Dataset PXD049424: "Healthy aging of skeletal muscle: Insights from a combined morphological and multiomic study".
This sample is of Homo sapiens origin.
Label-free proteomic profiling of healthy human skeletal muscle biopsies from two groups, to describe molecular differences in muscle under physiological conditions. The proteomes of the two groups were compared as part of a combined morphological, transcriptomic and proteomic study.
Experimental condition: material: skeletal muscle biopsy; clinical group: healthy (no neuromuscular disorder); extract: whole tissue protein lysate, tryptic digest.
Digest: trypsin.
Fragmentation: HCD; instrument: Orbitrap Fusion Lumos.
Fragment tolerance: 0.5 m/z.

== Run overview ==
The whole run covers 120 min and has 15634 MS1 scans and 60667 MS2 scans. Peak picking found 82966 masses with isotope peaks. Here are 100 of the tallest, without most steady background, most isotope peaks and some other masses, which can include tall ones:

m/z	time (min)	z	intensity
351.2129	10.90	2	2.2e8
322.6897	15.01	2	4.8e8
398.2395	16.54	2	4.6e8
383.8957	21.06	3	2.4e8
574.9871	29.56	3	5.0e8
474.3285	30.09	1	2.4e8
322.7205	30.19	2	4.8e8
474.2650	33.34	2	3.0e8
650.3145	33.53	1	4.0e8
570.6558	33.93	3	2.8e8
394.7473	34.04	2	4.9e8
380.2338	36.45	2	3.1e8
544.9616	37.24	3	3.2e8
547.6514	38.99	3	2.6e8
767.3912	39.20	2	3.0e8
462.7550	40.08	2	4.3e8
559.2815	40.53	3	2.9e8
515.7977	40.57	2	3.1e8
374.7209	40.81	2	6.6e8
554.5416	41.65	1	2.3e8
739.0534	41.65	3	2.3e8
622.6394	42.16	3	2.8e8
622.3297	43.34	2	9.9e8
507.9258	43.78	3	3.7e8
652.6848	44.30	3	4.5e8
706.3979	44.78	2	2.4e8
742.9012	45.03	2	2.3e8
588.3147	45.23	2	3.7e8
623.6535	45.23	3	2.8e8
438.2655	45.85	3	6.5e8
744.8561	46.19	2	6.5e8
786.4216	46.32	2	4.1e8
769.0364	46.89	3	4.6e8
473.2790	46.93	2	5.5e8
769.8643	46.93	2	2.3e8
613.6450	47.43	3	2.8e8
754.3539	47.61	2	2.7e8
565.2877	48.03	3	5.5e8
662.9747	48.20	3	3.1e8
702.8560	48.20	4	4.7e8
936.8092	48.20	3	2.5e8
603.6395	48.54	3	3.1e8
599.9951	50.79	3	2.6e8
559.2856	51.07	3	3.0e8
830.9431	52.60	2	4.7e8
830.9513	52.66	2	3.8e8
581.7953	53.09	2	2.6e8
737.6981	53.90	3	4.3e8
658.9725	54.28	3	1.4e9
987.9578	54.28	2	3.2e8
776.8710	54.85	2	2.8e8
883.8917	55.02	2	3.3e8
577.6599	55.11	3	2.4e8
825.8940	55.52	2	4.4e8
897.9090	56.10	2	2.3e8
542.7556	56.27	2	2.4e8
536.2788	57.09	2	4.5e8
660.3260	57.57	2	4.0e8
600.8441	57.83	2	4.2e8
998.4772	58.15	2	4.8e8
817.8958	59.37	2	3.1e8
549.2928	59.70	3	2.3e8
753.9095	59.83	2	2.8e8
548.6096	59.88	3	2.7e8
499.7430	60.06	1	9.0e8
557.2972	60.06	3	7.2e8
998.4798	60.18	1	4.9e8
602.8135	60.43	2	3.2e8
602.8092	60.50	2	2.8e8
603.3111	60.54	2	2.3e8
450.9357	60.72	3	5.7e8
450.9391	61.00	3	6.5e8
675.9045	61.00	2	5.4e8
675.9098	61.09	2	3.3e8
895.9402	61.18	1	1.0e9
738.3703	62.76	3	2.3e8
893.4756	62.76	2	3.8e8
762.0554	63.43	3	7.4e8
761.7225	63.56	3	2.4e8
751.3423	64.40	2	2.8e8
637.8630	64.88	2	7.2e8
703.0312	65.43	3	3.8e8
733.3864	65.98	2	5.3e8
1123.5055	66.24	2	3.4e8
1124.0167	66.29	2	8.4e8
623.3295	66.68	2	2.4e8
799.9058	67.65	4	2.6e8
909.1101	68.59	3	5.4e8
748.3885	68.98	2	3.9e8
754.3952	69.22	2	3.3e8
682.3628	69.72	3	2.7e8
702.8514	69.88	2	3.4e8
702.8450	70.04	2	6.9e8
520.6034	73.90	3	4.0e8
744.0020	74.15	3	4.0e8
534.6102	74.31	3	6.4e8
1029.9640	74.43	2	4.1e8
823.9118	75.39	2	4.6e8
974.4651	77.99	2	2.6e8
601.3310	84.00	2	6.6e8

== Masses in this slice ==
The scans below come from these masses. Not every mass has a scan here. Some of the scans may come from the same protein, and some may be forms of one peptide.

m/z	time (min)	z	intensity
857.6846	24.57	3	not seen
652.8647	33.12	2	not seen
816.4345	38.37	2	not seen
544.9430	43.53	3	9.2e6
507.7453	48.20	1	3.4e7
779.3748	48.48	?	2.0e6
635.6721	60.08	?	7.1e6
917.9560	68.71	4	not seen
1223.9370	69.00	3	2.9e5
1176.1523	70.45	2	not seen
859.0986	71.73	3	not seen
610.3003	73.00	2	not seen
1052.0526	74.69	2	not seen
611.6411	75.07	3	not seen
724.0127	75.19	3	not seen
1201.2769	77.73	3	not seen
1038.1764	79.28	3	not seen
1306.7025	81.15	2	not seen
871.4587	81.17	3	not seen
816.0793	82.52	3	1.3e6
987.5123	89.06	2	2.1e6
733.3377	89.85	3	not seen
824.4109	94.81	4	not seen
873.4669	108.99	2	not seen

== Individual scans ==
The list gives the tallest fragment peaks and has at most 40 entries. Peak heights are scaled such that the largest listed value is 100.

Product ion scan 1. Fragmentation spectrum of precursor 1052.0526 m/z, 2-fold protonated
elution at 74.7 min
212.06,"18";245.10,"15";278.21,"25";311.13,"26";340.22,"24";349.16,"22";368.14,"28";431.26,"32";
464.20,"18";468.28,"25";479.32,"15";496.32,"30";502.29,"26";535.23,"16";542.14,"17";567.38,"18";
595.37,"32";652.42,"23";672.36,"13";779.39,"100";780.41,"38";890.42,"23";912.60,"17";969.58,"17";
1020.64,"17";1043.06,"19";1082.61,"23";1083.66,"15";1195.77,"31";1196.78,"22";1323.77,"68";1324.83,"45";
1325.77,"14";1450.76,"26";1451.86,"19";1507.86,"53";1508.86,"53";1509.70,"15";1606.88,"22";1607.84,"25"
Call: KGPNVVGPYGLLQPFADAMK as its M+1 isotope
ID confidence: 75%
Alternatives: KGPNVVGPYGLLQ(deam)PFADAMK (confidence 10%); none of these (confidence 15%)
From: NADH-ubiquinone oxidoreductase chain 1 (MT-ND1, P03886)
Explained peaks for the leading candidate: 278.21 y2, 349.16 y3, 464.20 y4, 468.28 a5, 479.32 b5-NH3, 496.32 b5, 535.23 y5, 567.38 a6 or y10++, 595.37 b6, 652.42 b7, 779.39 y7, 780.41 y7 isotope, 890.42 y8-NH3, 912.60 b9, 969.58 b10, 1020.64 y9, 1082.61 b11, 1083.66 b11 isotope, 1195.77 b12, 1196.78 b12 isotope, 1323.77 b13, 1324.83 b13 isotope, 1450.76 y13, 1451.86 y13 isotope, 1507.86 y14, 1508.86 y14 isotope, 1606.88 y15, 1607.84 y15 isotope

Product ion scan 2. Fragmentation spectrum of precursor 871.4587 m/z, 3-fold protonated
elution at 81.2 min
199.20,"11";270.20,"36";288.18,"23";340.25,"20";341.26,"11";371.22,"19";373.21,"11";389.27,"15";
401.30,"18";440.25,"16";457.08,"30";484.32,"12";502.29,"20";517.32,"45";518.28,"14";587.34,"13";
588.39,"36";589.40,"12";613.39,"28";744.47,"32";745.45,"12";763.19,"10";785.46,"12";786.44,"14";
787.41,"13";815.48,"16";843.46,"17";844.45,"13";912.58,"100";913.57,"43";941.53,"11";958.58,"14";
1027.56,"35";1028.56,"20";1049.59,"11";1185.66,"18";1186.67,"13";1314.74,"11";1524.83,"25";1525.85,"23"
Call: SSLITPTVAAFPLESADPAGVAPTTAK
ID confidence: 90%
From: Nascent polypeptide-associated complex subunit alpha, muscle-specific form (NACA, E9PAV3)
Explained peaks: 270.20 b3-H2O, 288.18 b3, 373.21 y8++ or a4, 401.30 b4, 457.08 y10++, 484.32 b5-H2O, 502.29 b5, 517.32 y5, 518.28 y5 isotope, 588.39 y6, 589.40 y6 isotope, 744.47 y8, 745.45 y8 isotope, 763.19 y16++, 815.48 y9, 912.58 y10, 913.57 y10 isotope, 941.53 b10, 1027.56 y11, 1028.56 y11 isotope, 1185.66 y13 or b12, 1314.74 y14, 1524.83 y16, 1525.85 y16 isotope

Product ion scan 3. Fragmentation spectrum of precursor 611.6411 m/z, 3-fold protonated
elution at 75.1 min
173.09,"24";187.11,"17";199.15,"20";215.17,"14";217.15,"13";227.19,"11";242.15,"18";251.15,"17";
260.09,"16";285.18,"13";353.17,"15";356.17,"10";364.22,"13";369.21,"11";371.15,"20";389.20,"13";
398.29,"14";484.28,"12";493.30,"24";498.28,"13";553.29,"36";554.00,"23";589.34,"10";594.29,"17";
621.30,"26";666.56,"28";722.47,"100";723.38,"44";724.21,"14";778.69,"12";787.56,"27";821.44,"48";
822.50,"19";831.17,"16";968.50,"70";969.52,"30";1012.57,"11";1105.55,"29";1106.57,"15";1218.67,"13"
Call: DGSELILHFVTQCNTR
ID confidence: 99%
From: Ubiquinone biosynthesis protein COQ9, mitochondrial (COQ9, O75208)
Explained peaks: 173.09 b2, 242.15 b3-H2O, 260.09 b3, 369.21 y9+++, 371.15 b4-H2O, 389.20 b4, 484.28 b5-H2O, 493.30 y4, 553.29 y9++, 621.30 y5, 666.56 y11++, 722.47 b13++ or y6, 787.56 y13++, 821.44 y7, 822.50 y7 isotope, 831.17 y14++, 968.50 y8, 969.52 y8 isotope, 1012.57 b9, 1105.55 y9, 1106.57 y9 isotope, 1218.67 y10

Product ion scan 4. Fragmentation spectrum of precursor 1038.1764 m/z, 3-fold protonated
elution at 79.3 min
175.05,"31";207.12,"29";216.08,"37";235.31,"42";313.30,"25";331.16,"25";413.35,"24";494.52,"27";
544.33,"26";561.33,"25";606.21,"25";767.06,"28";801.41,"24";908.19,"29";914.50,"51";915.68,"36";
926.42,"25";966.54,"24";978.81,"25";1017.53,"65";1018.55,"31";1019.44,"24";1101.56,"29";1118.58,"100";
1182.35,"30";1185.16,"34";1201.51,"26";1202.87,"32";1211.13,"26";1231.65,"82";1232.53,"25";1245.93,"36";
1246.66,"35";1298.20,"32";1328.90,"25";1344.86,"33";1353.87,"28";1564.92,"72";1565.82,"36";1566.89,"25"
Call: SKDYEFMWNPHLGYILTCPSNLGTGLR
ID confidence: 99%
From: Creatine kinase B-type (CKB, P12277)
Explained peaks: 175.05 y1, 216.08 b2, 313.30 b3-H2O, 331.16 b3, 544.33 b8++, 606.21 b5-NH3, 908.19 y17++, 914.50 y9, 915.68 y9 isotope, 966.54 y25+++, 1017.53 y10, 1018.55 y10 isotope, 1101.56 y11-NH3, 1118.58 y11, 1201.51 b9, 1231.65 y12, 1232.53 y12 isotope, 1245.93 y22++, 1344.86 y13, 1564.92 y15, 1565.82 y15 isotope

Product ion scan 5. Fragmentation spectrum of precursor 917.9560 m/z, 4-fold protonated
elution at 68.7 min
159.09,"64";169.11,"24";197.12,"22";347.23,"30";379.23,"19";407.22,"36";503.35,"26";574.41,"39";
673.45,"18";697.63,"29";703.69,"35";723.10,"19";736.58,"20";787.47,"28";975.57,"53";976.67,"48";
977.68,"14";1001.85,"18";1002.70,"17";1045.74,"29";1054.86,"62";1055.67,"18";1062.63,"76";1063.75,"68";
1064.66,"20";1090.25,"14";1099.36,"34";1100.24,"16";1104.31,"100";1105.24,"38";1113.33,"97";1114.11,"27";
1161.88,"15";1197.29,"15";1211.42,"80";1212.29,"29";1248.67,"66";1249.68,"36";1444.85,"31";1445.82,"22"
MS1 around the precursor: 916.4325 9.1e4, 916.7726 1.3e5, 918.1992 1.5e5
Call: LGVHPLSC(cam)HGWVLGEHGDSSVPVWSGMNVAGVSLK
ID confidence: 90%
From: L-lactate dehydrogenase A chain (LDHA, P00338)
Explained peaks: 159.09 immonium W, 347.23 y3, 379.23 a4, 407.22 b4, 503.35 y5, 574.41 y6, 673.45 y7, 723.10 y14++, 787.47 y8, 975.57 y10, 1062.63 y11, 1104.31 b21-H2O++, 1113.33 b21++, 1161.88 b22++, 1211.42 b23++, 1248.67 y12, 1249.68 y12 isotope, 1444.85 y14, 1445.82 y14 isotope

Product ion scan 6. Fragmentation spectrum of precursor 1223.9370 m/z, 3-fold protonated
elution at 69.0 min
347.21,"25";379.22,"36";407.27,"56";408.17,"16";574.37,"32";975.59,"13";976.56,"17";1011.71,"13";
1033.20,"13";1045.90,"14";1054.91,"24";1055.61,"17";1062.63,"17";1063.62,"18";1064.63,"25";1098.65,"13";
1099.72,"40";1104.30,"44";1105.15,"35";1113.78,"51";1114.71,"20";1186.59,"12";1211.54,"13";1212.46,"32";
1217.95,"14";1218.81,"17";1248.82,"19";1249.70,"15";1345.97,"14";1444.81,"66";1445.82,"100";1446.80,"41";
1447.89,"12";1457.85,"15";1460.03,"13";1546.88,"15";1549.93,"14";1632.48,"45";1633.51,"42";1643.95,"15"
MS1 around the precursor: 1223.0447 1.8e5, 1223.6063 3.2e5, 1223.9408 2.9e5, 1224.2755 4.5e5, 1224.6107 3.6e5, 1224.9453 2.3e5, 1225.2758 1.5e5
Call: unassigned

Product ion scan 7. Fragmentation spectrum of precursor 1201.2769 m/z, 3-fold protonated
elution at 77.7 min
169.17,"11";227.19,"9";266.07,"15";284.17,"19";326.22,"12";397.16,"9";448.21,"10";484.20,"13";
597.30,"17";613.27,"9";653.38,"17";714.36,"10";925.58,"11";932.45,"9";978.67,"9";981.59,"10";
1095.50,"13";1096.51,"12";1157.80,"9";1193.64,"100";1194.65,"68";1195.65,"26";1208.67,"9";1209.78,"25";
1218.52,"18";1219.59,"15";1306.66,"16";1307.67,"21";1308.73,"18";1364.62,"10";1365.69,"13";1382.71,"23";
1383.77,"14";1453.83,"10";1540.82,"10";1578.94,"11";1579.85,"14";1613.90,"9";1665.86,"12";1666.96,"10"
Call: KGSAGPDTPIGNLSSPVSPVEASFLPENSLSFQGSK
ID confidence: 90%
From: Nascent polypeptide-associated complex subunit alpha, muscle-specific form (NACA, E9PAV3)
Explained peaks: 169.17 b2-NH3, 326.22 b4-H2O, 484.20 y9++, 597.30 y11++, 613.27 b7, 653.38 y6, 714.36 b8, 981.59 b11, 1095.50 b12, 1096.51 y10, 1193.64 y11, 1194.65 y11 isotope, 1208.67 b13, 1306.66 y12, 1364.62 b15-H2O, 1365.69 b15-NH3, 1382.71 b15, 1383.77 b15 isotope, 1453.83 y13, 1540.82 y14, 1578.94 b17, 1579.85 b17 isotope, 1665.86 b18, 1666.96 b18 isotope

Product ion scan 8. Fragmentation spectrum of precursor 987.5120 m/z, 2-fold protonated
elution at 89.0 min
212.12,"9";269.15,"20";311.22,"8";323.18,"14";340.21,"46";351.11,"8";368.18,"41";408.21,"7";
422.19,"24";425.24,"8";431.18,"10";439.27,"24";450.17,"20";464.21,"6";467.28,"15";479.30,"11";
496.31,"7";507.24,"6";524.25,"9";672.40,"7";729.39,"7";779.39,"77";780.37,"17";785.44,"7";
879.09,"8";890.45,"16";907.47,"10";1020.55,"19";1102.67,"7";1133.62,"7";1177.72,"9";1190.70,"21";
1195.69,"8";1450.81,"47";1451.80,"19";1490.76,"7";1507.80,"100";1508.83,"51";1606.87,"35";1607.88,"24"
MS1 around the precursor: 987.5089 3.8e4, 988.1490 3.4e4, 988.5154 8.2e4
Call: GPNVVGPYGLLQPFADAMK
ID confidence: 99%
From: NADH-ubiquinone oxidoreductase chain 1 (MT-ND1, P03886)
Explained peaks: 269.15 b3, 340.21 a4, 351.11 b4-NH3, 368.18 b4, 439.27 a5, 450.17 b5-NH3, 464.21 y4, 467.28 b5, 496.31 a6, 507.24 b6-NH3, 524.25 b6, 779.39 y7, 780.37 y7 isotope, 890.45 y8-NH3, 907.47 y8, 1020.55 y9, 1133.62 y10, 1177.72 b12-H2O, 1190.70 y11, 1195.69 b12, 1450.81 y13, 1451.80 y13 isotope, 1490.76 y14-NH3, 1507.80 y14, 1508.83 y14 isotope, 1606.87 y15

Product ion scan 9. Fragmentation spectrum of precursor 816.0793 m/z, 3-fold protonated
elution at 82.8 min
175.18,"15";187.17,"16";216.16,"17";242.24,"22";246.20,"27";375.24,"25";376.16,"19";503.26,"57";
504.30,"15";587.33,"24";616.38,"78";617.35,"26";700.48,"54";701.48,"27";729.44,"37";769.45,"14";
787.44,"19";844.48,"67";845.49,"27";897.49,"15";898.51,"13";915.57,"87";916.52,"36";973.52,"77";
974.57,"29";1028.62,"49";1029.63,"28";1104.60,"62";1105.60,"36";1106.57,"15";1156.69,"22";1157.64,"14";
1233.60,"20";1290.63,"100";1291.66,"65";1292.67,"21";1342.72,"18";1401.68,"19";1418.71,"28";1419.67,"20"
Call: KLETDISQIQGEMEDIIQEAR
ID confidence: 99%
From: Myosin-1 (MYH1, P12882)
Explained peaks: 175.18 y1, 242.24 b2, 246.20 y2, 375.24 y3, 503.26 y4, 504.30 y4 isotope, 587.33 b5, 616.38 y5, 700.48 b6, 701.48 b6 isotope, 729.44 y6, 769.45 b7-H2O, 787.44 b7, 844.48 y7, 845.49 y7 isotope, 897.49 b8-H2O, 915.57 b8, 916.52 b8 isotope, 973.52 y8, 974.57 y8 isotope, 1028.62 b9, 1029.63 b9 isotope, 1104.60 y9, 1105.60 y9 isotope, 1156.69 b10, 1157.64 b10 isotope, 1233.60 y10, 1290.63 y11, 1291.66 y11 isotope, 1342.72 b12, 1401.68 y12-NH3, 1418.71 y12, 1419.67 y12 isotope

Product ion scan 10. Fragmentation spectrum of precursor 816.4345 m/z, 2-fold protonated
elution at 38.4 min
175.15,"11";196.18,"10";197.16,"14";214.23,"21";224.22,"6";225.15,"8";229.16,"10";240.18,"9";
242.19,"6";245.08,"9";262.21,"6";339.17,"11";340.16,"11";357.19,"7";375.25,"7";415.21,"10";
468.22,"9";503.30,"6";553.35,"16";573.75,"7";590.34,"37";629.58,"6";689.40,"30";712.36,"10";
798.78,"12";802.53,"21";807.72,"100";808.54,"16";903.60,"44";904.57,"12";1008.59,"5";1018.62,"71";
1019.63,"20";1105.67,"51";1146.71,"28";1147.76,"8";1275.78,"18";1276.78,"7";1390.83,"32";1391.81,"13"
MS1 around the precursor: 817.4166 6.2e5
Call: QLDEKDTLVSQLSR
ID confidence: 99%
From: Myosin-1 (MYH1, P12882)
Explained peaks: 175.15 y1, 214.23 a2, 224.22 b2-H2O, 225.15 b2-NH3, 242.19 b2, 245.08 y2-NH3, 262.21 y2, 339.17 b3-H2O, 357.19 b3, 375.25 y3, 468.22 b4-H2O, 503.30 y4, 573.75 y10++, 590.34 y5, 689.40 y6, 712.36 b6-NH3, 802.53 y7, 807.72 parent-H2O++, 903.60 y8, 904.57 y8 isotope, 1018.62 y9, 1019.63 y9 isotope, 1146.71 y10, 1147.76 y10 isotope, 1275.78 y11, 1276.78 y11 isotope, 1390.83 y12, 1391.81 y12 isotope

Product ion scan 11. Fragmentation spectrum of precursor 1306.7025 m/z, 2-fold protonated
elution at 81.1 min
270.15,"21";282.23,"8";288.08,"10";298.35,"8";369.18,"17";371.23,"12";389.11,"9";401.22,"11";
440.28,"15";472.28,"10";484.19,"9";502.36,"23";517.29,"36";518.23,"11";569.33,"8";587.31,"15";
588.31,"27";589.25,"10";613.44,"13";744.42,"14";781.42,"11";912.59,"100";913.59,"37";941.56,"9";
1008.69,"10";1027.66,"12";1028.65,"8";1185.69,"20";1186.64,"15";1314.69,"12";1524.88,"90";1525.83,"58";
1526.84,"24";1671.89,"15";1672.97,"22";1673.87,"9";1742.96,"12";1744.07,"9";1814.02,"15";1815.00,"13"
The same neutral mass as scan 2, at another charge and at about the same time. Shared peaks include scan 2's b10, y5, y6, y8, y10, y11, y14 and y16.
Call: SSLITPTVAAFPLESADPAGVAPTTAK
ID confidence: 90%
From: Nascent polypeptide-associated complex subunit alpha, muscle-specific form (NACA, E9PAV3)
Explained peaks: 270.15 b3-H2O, 288.08 b3, 401.22 b4, 484.19 b5-H2O, 502.36 b5, 517.29 y5, 518.23 y5 isotope, 588.31 y6, 589.25 y6 isotope, 744.42 y8, 781.42 b8-H2O, 912.59 y10, 913.59 y10 isotope, 941.56 b10, 1027.66 y11, 1028.65 y11 isotope, 1185.69 y13 or b12, 1314.69 y14, 1524.88 y16, 1525.83 y16 isotope, 1671.89 y17, 1672.97 a17, 1742.96 y18, 1744.07 y18 isotope, 1814.02 y19, 1815.00 y19 isotope

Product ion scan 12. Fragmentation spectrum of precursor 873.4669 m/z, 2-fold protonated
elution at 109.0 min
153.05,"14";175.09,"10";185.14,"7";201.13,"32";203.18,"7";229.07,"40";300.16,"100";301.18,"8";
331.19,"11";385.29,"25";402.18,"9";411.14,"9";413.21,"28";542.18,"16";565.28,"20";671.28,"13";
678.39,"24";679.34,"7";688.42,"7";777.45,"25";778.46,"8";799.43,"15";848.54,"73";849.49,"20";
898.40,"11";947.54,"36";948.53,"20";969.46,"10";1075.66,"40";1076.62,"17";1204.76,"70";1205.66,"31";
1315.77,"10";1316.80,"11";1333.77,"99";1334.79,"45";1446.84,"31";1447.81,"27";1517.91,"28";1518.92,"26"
Call: PMAIEEQVAVIYAGVR
ID confidence: 99%
From: ATP synthase F(1) complex subunit alpha, mitochondrial (ATP5F1A, P25705)
Explained peaks: 175.09 y1, 201.13 a2, 229.07 b2, 300.16 b3, 331.19 y3, 385.29 a4 or y4-NH3, 402.18 y4, 413.21 b4, 542.18 b5, 565.28 y5, 671.28 b6, 678.39 y6, 679.34 y6 isotope, 777.45 y7, 778.46 y7 isotope, 799.43 b7, 848.54 y8, 849.49 y8 isotope, 898.40 b8, 947.54 y9, 948.53 y9 isotope, 969.46 b9, 1075.66 y10, 1076.62 y10 isotope, 1204.76 y11, 1205.66 y11 isotope, 1315.77 y12-H2O, 1316.80 y12-NH3 or a12, 1333.77 y12, 1334.79 y12 isotope, 1446.84 y13, 1447.81 y13 isotope, 1517.91 y14, 1518.92 y14 isotope

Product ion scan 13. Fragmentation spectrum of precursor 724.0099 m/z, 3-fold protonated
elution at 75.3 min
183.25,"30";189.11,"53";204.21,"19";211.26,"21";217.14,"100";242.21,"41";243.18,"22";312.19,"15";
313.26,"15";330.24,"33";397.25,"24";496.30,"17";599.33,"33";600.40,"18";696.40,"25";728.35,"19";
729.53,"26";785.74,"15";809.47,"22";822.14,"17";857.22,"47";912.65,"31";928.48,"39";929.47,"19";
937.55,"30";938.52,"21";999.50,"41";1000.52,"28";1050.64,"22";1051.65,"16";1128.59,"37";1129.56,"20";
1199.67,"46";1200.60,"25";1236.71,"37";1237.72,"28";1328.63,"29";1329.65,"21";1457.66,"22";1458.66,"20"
Call: SELQAALEEAEASLEHEEGK
ID confidence: 99%
From: Myosin-1 (MYH1, P12882)
Explained peaks: 189.11 a2, 204.21 y2, 217.14 b2, 312.19 b3-H2O, 330.24 b3, 599.33 y5, 696.40 b7-NH3, 728.35 y6, 729.53 y13++, 857.22 y16++, 928.48 y8, 929.47 y8 isotope, 999.50 y9, 1000.52 y9 isotope, 1128.59 y10, 1129.56 y10 isotope, 1199.67 y11, 1200.60 y11 isotope, 1328.63 y12, 1457.66 y13, 1458.66 y13 isotope

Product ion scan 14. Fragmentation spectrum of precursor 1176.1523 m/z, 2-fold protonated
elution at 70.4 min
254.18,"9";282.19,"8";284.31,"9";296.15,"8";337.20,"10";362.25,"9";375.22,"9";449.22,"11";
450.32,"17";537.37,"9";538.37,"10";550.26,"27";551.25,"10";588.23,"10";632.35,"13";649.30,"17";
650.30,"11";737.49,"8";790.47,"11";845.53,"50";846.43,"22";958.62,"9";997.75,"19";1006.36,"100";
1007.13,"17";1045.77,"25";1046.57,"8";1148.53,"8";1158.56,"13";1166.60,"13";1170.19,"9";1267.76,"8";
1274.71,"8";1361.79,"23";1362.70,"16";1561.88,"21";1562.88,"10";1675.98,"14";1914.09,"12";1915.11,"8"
Call: GPVSPPAALSLSTQSLPVVTSSQK
ID confidence: 90%
From: Nascent polypeptide-associated complex subunit alpha, muscle-specific form (NACA, E9PAV3)
Explained peaks: 254.18 b3, 362.25 y3, 449.22 y4, 550.26 y5, 551.25 y5 isotope, 588.23 b7-H2O, 632.35 y6-NH3, 649.30 y6, 790.47 b9, 845.53 y8, 846.43 y8 isotope, 958.62 y9, 1006.36 y20++, 1045.77 y10, 1046.57 y10 isotope, 1274.71 y12, 1361.79 y13, 1362.70 y13 isotope, 1561.88 y15, 1562.88 y15 isotope, 1914.09 y19, 1915.11 y19 isotope

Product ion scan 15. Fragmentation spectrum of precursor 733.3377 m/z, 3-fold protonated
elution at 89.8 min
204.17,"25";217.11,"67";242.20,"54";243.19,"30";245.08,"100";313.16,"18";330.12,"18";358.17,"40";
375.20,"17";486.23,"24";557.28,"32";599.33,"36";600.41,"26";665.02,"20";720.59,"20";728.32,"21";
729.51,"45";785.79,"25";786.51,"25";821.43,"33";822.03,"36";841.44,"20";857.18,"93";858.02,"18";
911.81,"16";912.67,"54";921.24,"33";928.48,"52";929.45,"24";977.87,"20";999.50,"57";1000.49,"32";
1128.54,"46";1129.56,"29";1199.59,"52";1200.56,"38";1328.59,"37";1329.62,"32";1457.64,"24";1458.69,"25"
Against scan 13, this peptide measures about 27.98 Da heavier. Recurring here: scan 13's y5, y6, y8, y10, y12, y13, y13++ and y16++. Moved by the same mass: that scan's b2 to 245.08, b3 to 358.17.
Call: (fo)-SELQAALEEAEASLEHEEGK
ID confidence: 90%
From: Myosin-1 (MYH1, P12882)
Explained peaks: 204.17 y2, 217.11 a2, 245.08 b2, 330.12 a3, 358.17 b3, 486.23 b4, 557.28 b5, 599.33 y5, 665.02 y12++, 720.59 y13-H2O++, 728.32 y6, 729.51 y13++, 785.79 y14++, 821.43 y15++, 841.44 y7, 857.18 y16++, 921.24 y17++, 928.48 y8, 929.45 y8 isotope, 977.87 y18++, 999.50 y9 or b9, 1128.54 y10, 1129.56 y10 isotope, 1199.59 y11 or b11, 1328.59 y12, 1329.62 y12 isotope, 1457.64 y13, 1458.69 y13 isotope

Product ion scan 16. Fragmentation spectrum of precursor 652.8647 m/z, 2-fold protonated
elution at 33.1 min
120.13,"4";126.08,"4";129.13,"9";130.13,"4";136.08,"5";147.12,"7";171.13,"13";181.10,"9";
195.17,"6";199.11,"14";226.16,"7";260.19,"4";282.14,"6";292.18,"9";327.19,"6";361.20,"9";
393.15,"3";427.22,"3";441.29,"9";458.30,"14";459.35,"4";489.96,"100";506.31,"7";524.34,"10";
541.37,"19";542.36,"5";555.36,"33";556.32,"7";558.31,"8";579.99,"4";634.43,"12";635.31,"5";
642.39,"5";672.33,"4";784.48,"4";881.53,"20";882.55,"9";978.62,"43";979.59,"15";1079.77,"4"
Call: GAPTPPAATPPSLK
ID confidence: 99%
From: Nascent polypeptide-associated complex subunit alpha, muscle-specific form (NACA, E9PAV3)
Explained peaks: 129.13 b2, 147.12 y1, 226.16 b3, 260.19 y2, 327.19 b4, 427.22 y4-NH3, 441.29 y9++, 489.96 y10++, 524.34 y5-NH3, 541.37 y5, 542.36 y5 isotope, 642.39 y6, 784.48 y8, 881.53 y9, 882.55 y9 isotope, 978.62 y10, 979.59 y10 isotope, 1079.77 y11

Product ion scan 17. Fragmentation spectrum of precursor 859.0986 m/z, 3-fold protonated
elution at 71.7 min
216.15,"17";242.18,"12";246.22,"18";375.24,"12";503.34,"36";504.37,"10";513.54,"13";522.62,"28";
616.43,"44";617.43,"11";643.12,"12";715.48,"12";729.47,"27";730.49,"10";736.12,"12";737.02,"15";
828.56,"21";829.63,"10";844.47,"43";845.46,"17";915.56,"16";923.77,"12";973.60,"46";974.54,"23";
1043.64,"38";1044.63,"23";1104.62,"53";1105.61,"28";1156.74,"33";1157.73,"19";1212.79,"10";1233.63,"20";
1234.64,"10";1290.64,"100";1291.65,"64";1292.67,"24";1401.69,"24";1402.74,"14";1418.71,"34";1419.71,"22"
Compared with scan 9, this peptide measures about 129.06 Da heavier. Shared peaks include that scan's y5, y6, y7, y8, y9, y10, y11 and y12.
Call: KKLETDISQ(deam)IQGEMEDIIQEAR
ID confidence: 65%
Alternatives: KKLETDISQIQ(deam)GEMEDIIQEAR (confidence 15%); KKLETDISQIQGEMEDIIQEAR as its M+1 isotope (confidence 15%)
From: Myosin-1 (MYH1, P12882)
Explained peaks for the leading candidate: 246.22 y2, 375.24 y3, 503.34 y4, 504.37 y4 isotope, 616.43 y5, 617.43 y5 isotope, 715.48 b6, 729.47 y6, 730.49 y6 isotope, 828.56 b7, 829.63 b7 isotope, 844.47 y7, 845.46 y7 isotope, 915.56 b8, 973.60 y8, 974.54 y8 isotope, 1104.62 y9, 1105.61 y9 isotope, 1156.74 b20-H2O++, 1233.63 y10, 1234.64 y10 isotope, 1290.64 y11, 1291.65 y11 isotope, 1401.69 y12-NH3, 1402.74 y12-NH3 isotope, 1418.71 y12, 1419.71 y12 isotope

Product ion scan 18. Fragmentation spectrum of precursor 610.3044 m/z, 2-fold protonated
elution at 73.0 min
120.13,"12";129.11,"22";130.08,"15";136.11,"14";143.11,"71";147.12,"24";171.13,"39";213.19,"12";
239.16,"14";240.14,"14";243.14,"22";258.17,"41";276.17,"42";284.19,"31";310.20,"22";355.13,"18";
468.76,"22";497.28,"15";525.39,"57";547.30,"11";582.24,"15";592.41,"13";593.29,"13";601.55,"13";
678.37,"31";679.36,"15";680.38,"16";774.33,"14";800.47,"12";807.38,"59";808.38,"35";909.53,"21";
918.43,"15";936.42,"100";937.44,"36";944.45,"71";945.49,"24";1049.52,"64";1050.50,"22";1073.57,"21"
Call: GLLEEMRDEK
ID confidence: 99%
From: Myosin-1 (MYH1, P12882) (or a close relative)
Explained peaks: 129.11 y1-H2O, 143.11 a2, 147.12 y1, 171.13 b2, 258.17 y2-H2O, 276.17 y2, 284.19 b3, 468.76 y7++, 525.39 y8++, 547.30 y4, 601.55 parent-H2O++, 678.37 y5, 679.36 y5 isotope, 807.38 y6, 808.38 y6 isotope, 918.43 y7-H2O, 936.42 y7, 937.44 y7 isotope, 944.45 b8, 945.49 b8 isotope, 1049.52 y8, 1050.50 y8 isotope, 1073.57 b9

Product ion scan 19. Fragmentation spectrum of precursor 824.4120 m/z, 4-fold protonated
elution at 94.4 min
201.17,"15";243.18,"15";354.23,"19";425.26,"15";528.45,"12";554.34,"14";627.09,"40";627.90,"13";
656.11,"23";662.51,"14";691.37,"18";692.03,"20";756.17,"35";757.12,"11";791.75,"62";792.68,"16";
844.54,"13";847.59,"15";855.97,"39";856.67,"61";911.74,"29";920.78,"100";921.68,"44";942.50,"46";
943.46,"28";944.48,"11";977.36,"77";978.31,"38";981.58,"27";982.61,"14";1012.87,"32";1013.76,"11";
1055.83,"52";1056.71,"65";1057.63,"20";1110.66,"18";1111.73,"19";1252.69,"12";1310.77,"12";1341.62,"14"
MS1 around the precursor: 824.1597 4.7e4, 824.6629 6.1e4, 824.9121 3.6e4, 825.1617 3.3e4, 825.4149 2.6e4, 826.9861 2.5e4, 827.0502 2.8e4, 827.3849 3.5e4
Call: QVEQEKSELQAALEEAEASLEHEEGKILR as its M+1 isotope
ID confidence: 35%
Alternatives: QVEQ(deam)EKSELQAALEEAEASLEHEEGKILR (confidence 20%); Q(deam)VEQEKSELQAALEEAEASLEHEEGKILR (confidence 10%); QVEQEKSELQ(deam)AALEEAEASLEHEEGKILR (confidence 5%); none of these (confidence 30%)
From: Myosin-1 (MYH1, P12882), if the peptide is right
Explained peaks for the leading candidate: 201.17 y3++, 243.18 b4++, 656.11 y11++, 691.37 y12++, 756.17 y13++, 791.75 y14++, 844.54 y7, 855.97 y15++, 911.74 y16-H2O++, 920.78 y16++, 977.36 y17++, 981.58 y8, 982.61 y8 isotope, 1012.87 y18++, 1055.83 y28+++, 1110.66 y9, 1252.69 b11-H2O, 1310.77 y11, 1341.62 b12

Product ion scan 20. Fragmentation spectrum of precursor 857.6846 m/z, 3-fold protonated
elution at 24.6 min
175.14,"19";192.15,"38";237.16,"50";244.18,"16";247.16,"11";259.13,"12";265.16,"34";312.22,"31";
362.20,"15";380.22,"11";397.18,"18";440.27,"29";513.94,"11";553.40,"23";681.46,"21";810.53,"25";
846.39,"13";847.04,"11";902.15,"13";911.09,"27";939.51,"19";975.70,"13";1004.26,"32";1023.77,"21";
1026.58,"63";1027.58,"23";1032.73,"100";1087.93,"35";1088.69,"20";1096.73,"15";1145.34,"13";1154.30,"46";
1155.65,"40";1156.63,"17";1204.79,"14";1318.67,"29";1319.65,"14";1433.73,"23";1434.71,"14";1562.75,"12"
Call: YTDQGGEEEEDYESEEQLQHR
ID confidence: 99%
From: Ubiquinone biosynthesis protein COQ9, mitochondrial (COQ9, O75208)
Explained peaks: 175.14 y1, 237.16 a2, 247.16 b2-H2O, 265.16 b2, 312.22 y2, 362.20 b3-H2O, 380.22 b3, 440.27 y3, 513.94 y8++, 553.40 y4, 681.46 y5, 810.53 y6, 846.39 y13++, 902.15 y14-H2O++, 911.09 y14++, 939.51 y7, 975.70 y15++, 1004.26 y16++, 1026.58 y8, 1027.58 y8 isotope, 1032.73 y17++, 1096.73 y18++, 1154.30 y19++, 1155.65 y9, 1156.63 y9 isotope, 1204.79 y20++, 1318.67 y10, 1319.65 y10 isotope, 1433.73 y11, 1434.71 y11 isotope, 1562.75 y12

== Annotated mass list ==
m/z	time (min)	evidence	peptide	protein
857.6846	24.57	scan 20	YTDQGGEEEEDYESEEQLQHR	COQ9
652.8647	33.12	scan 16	GAPTPPAATPPSLK	NACA
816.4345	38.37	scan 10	QLDEKDTLVSQLSR	MYH1
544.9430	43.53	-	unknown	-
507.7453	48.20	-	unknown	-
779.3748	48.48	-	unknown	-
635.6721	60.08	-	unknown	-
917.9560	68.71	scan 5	LGVHPLSC(cam)HGWVLGEHGDSSVPVWSGMNVAGVSLK	LDHA
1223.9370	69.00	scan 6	unknown	-
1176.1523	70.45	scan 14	GPVSPPAALSLSTQSLPVVTSSQK	NACA
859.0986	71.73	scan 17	KKLETDISQ(deam)IQGEMEDIIQEAR (modification uncertain)	MYH1
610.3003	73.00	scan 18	GLLEEMRDEK	MYH1 (or a close relative)
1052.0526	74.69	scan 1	KGPNVVGPYGLLQPFADAMK as its M+1 isotope (uncertain)	MT-ND1
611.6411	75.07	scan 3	DGSELILHFVTQCNTR	COQ9
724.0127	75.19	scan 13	SELQAALEEAEASLEHEEGK	MYH1
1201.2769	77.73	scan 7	KGSAGPDTPIGNLSSPVSPVEASFLPENSLSFQGSK	NACA
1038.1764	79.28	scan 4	SKDYEFMWNPHLGYILTCPSNLGTGLR	CKB
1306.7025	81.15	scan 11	SSLITPTVAAFPLESADPAGVAPTTAK	NACA
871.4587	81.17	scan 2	SSLITPTVAAFPLESADPAGVAPTTAK	NACA
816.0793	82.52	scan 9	KLETDISQIQGEMEDIIQEAR	MYH1
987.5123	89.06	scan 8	GPNVVGPYGLLQPFADAMK	MT-ND1
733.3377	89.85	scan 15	(fo)-SELQAALEEAEASLEHEEGK	MYH1
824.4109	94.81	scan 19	QVEQEKSELQAALEEAEASLEHEEGKILR as its M+1 isotope (only a guess)	MYH1, if the peptide is right
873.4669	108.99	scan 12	PMAIEEQVAVIYAGVR	ATP5F1A

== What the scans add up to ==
- Scans 1 and 8: 2 peptides of NADH-ubiquinone oxidoreductase chain 1 (MT-ND1, P03886). These scans cover residues 35-54 of its 318 residues.
- Scans 2, 7, 11, 14 and 16: 4 peptides of Nascent polypeptide-associated complex subunit alpha, muscle-specific form (NACA, E9PAV3). These scans cover residues 268-291, 638-664, 812-847 and 1262-1275 of its 2078 residues.
- Scans 3 and 20: 2 peptides of Ubiquinone biosynthesis protein COQ9, mitochondrial (COQ9, O75208). These scans cover residues 82-102 and 141-156 of its 318 residues.
- Scans 9, 10, 13, 15, 17 and 18: 5 peptides of Myosin-1 (MYH1, P12882). These scans cover residues 775-784, 1294-1307, 1542-1561 and 1732-1753 of its 1939 residues. 1 of the peptides could also come from a close relative. Scan 19 may belong here too.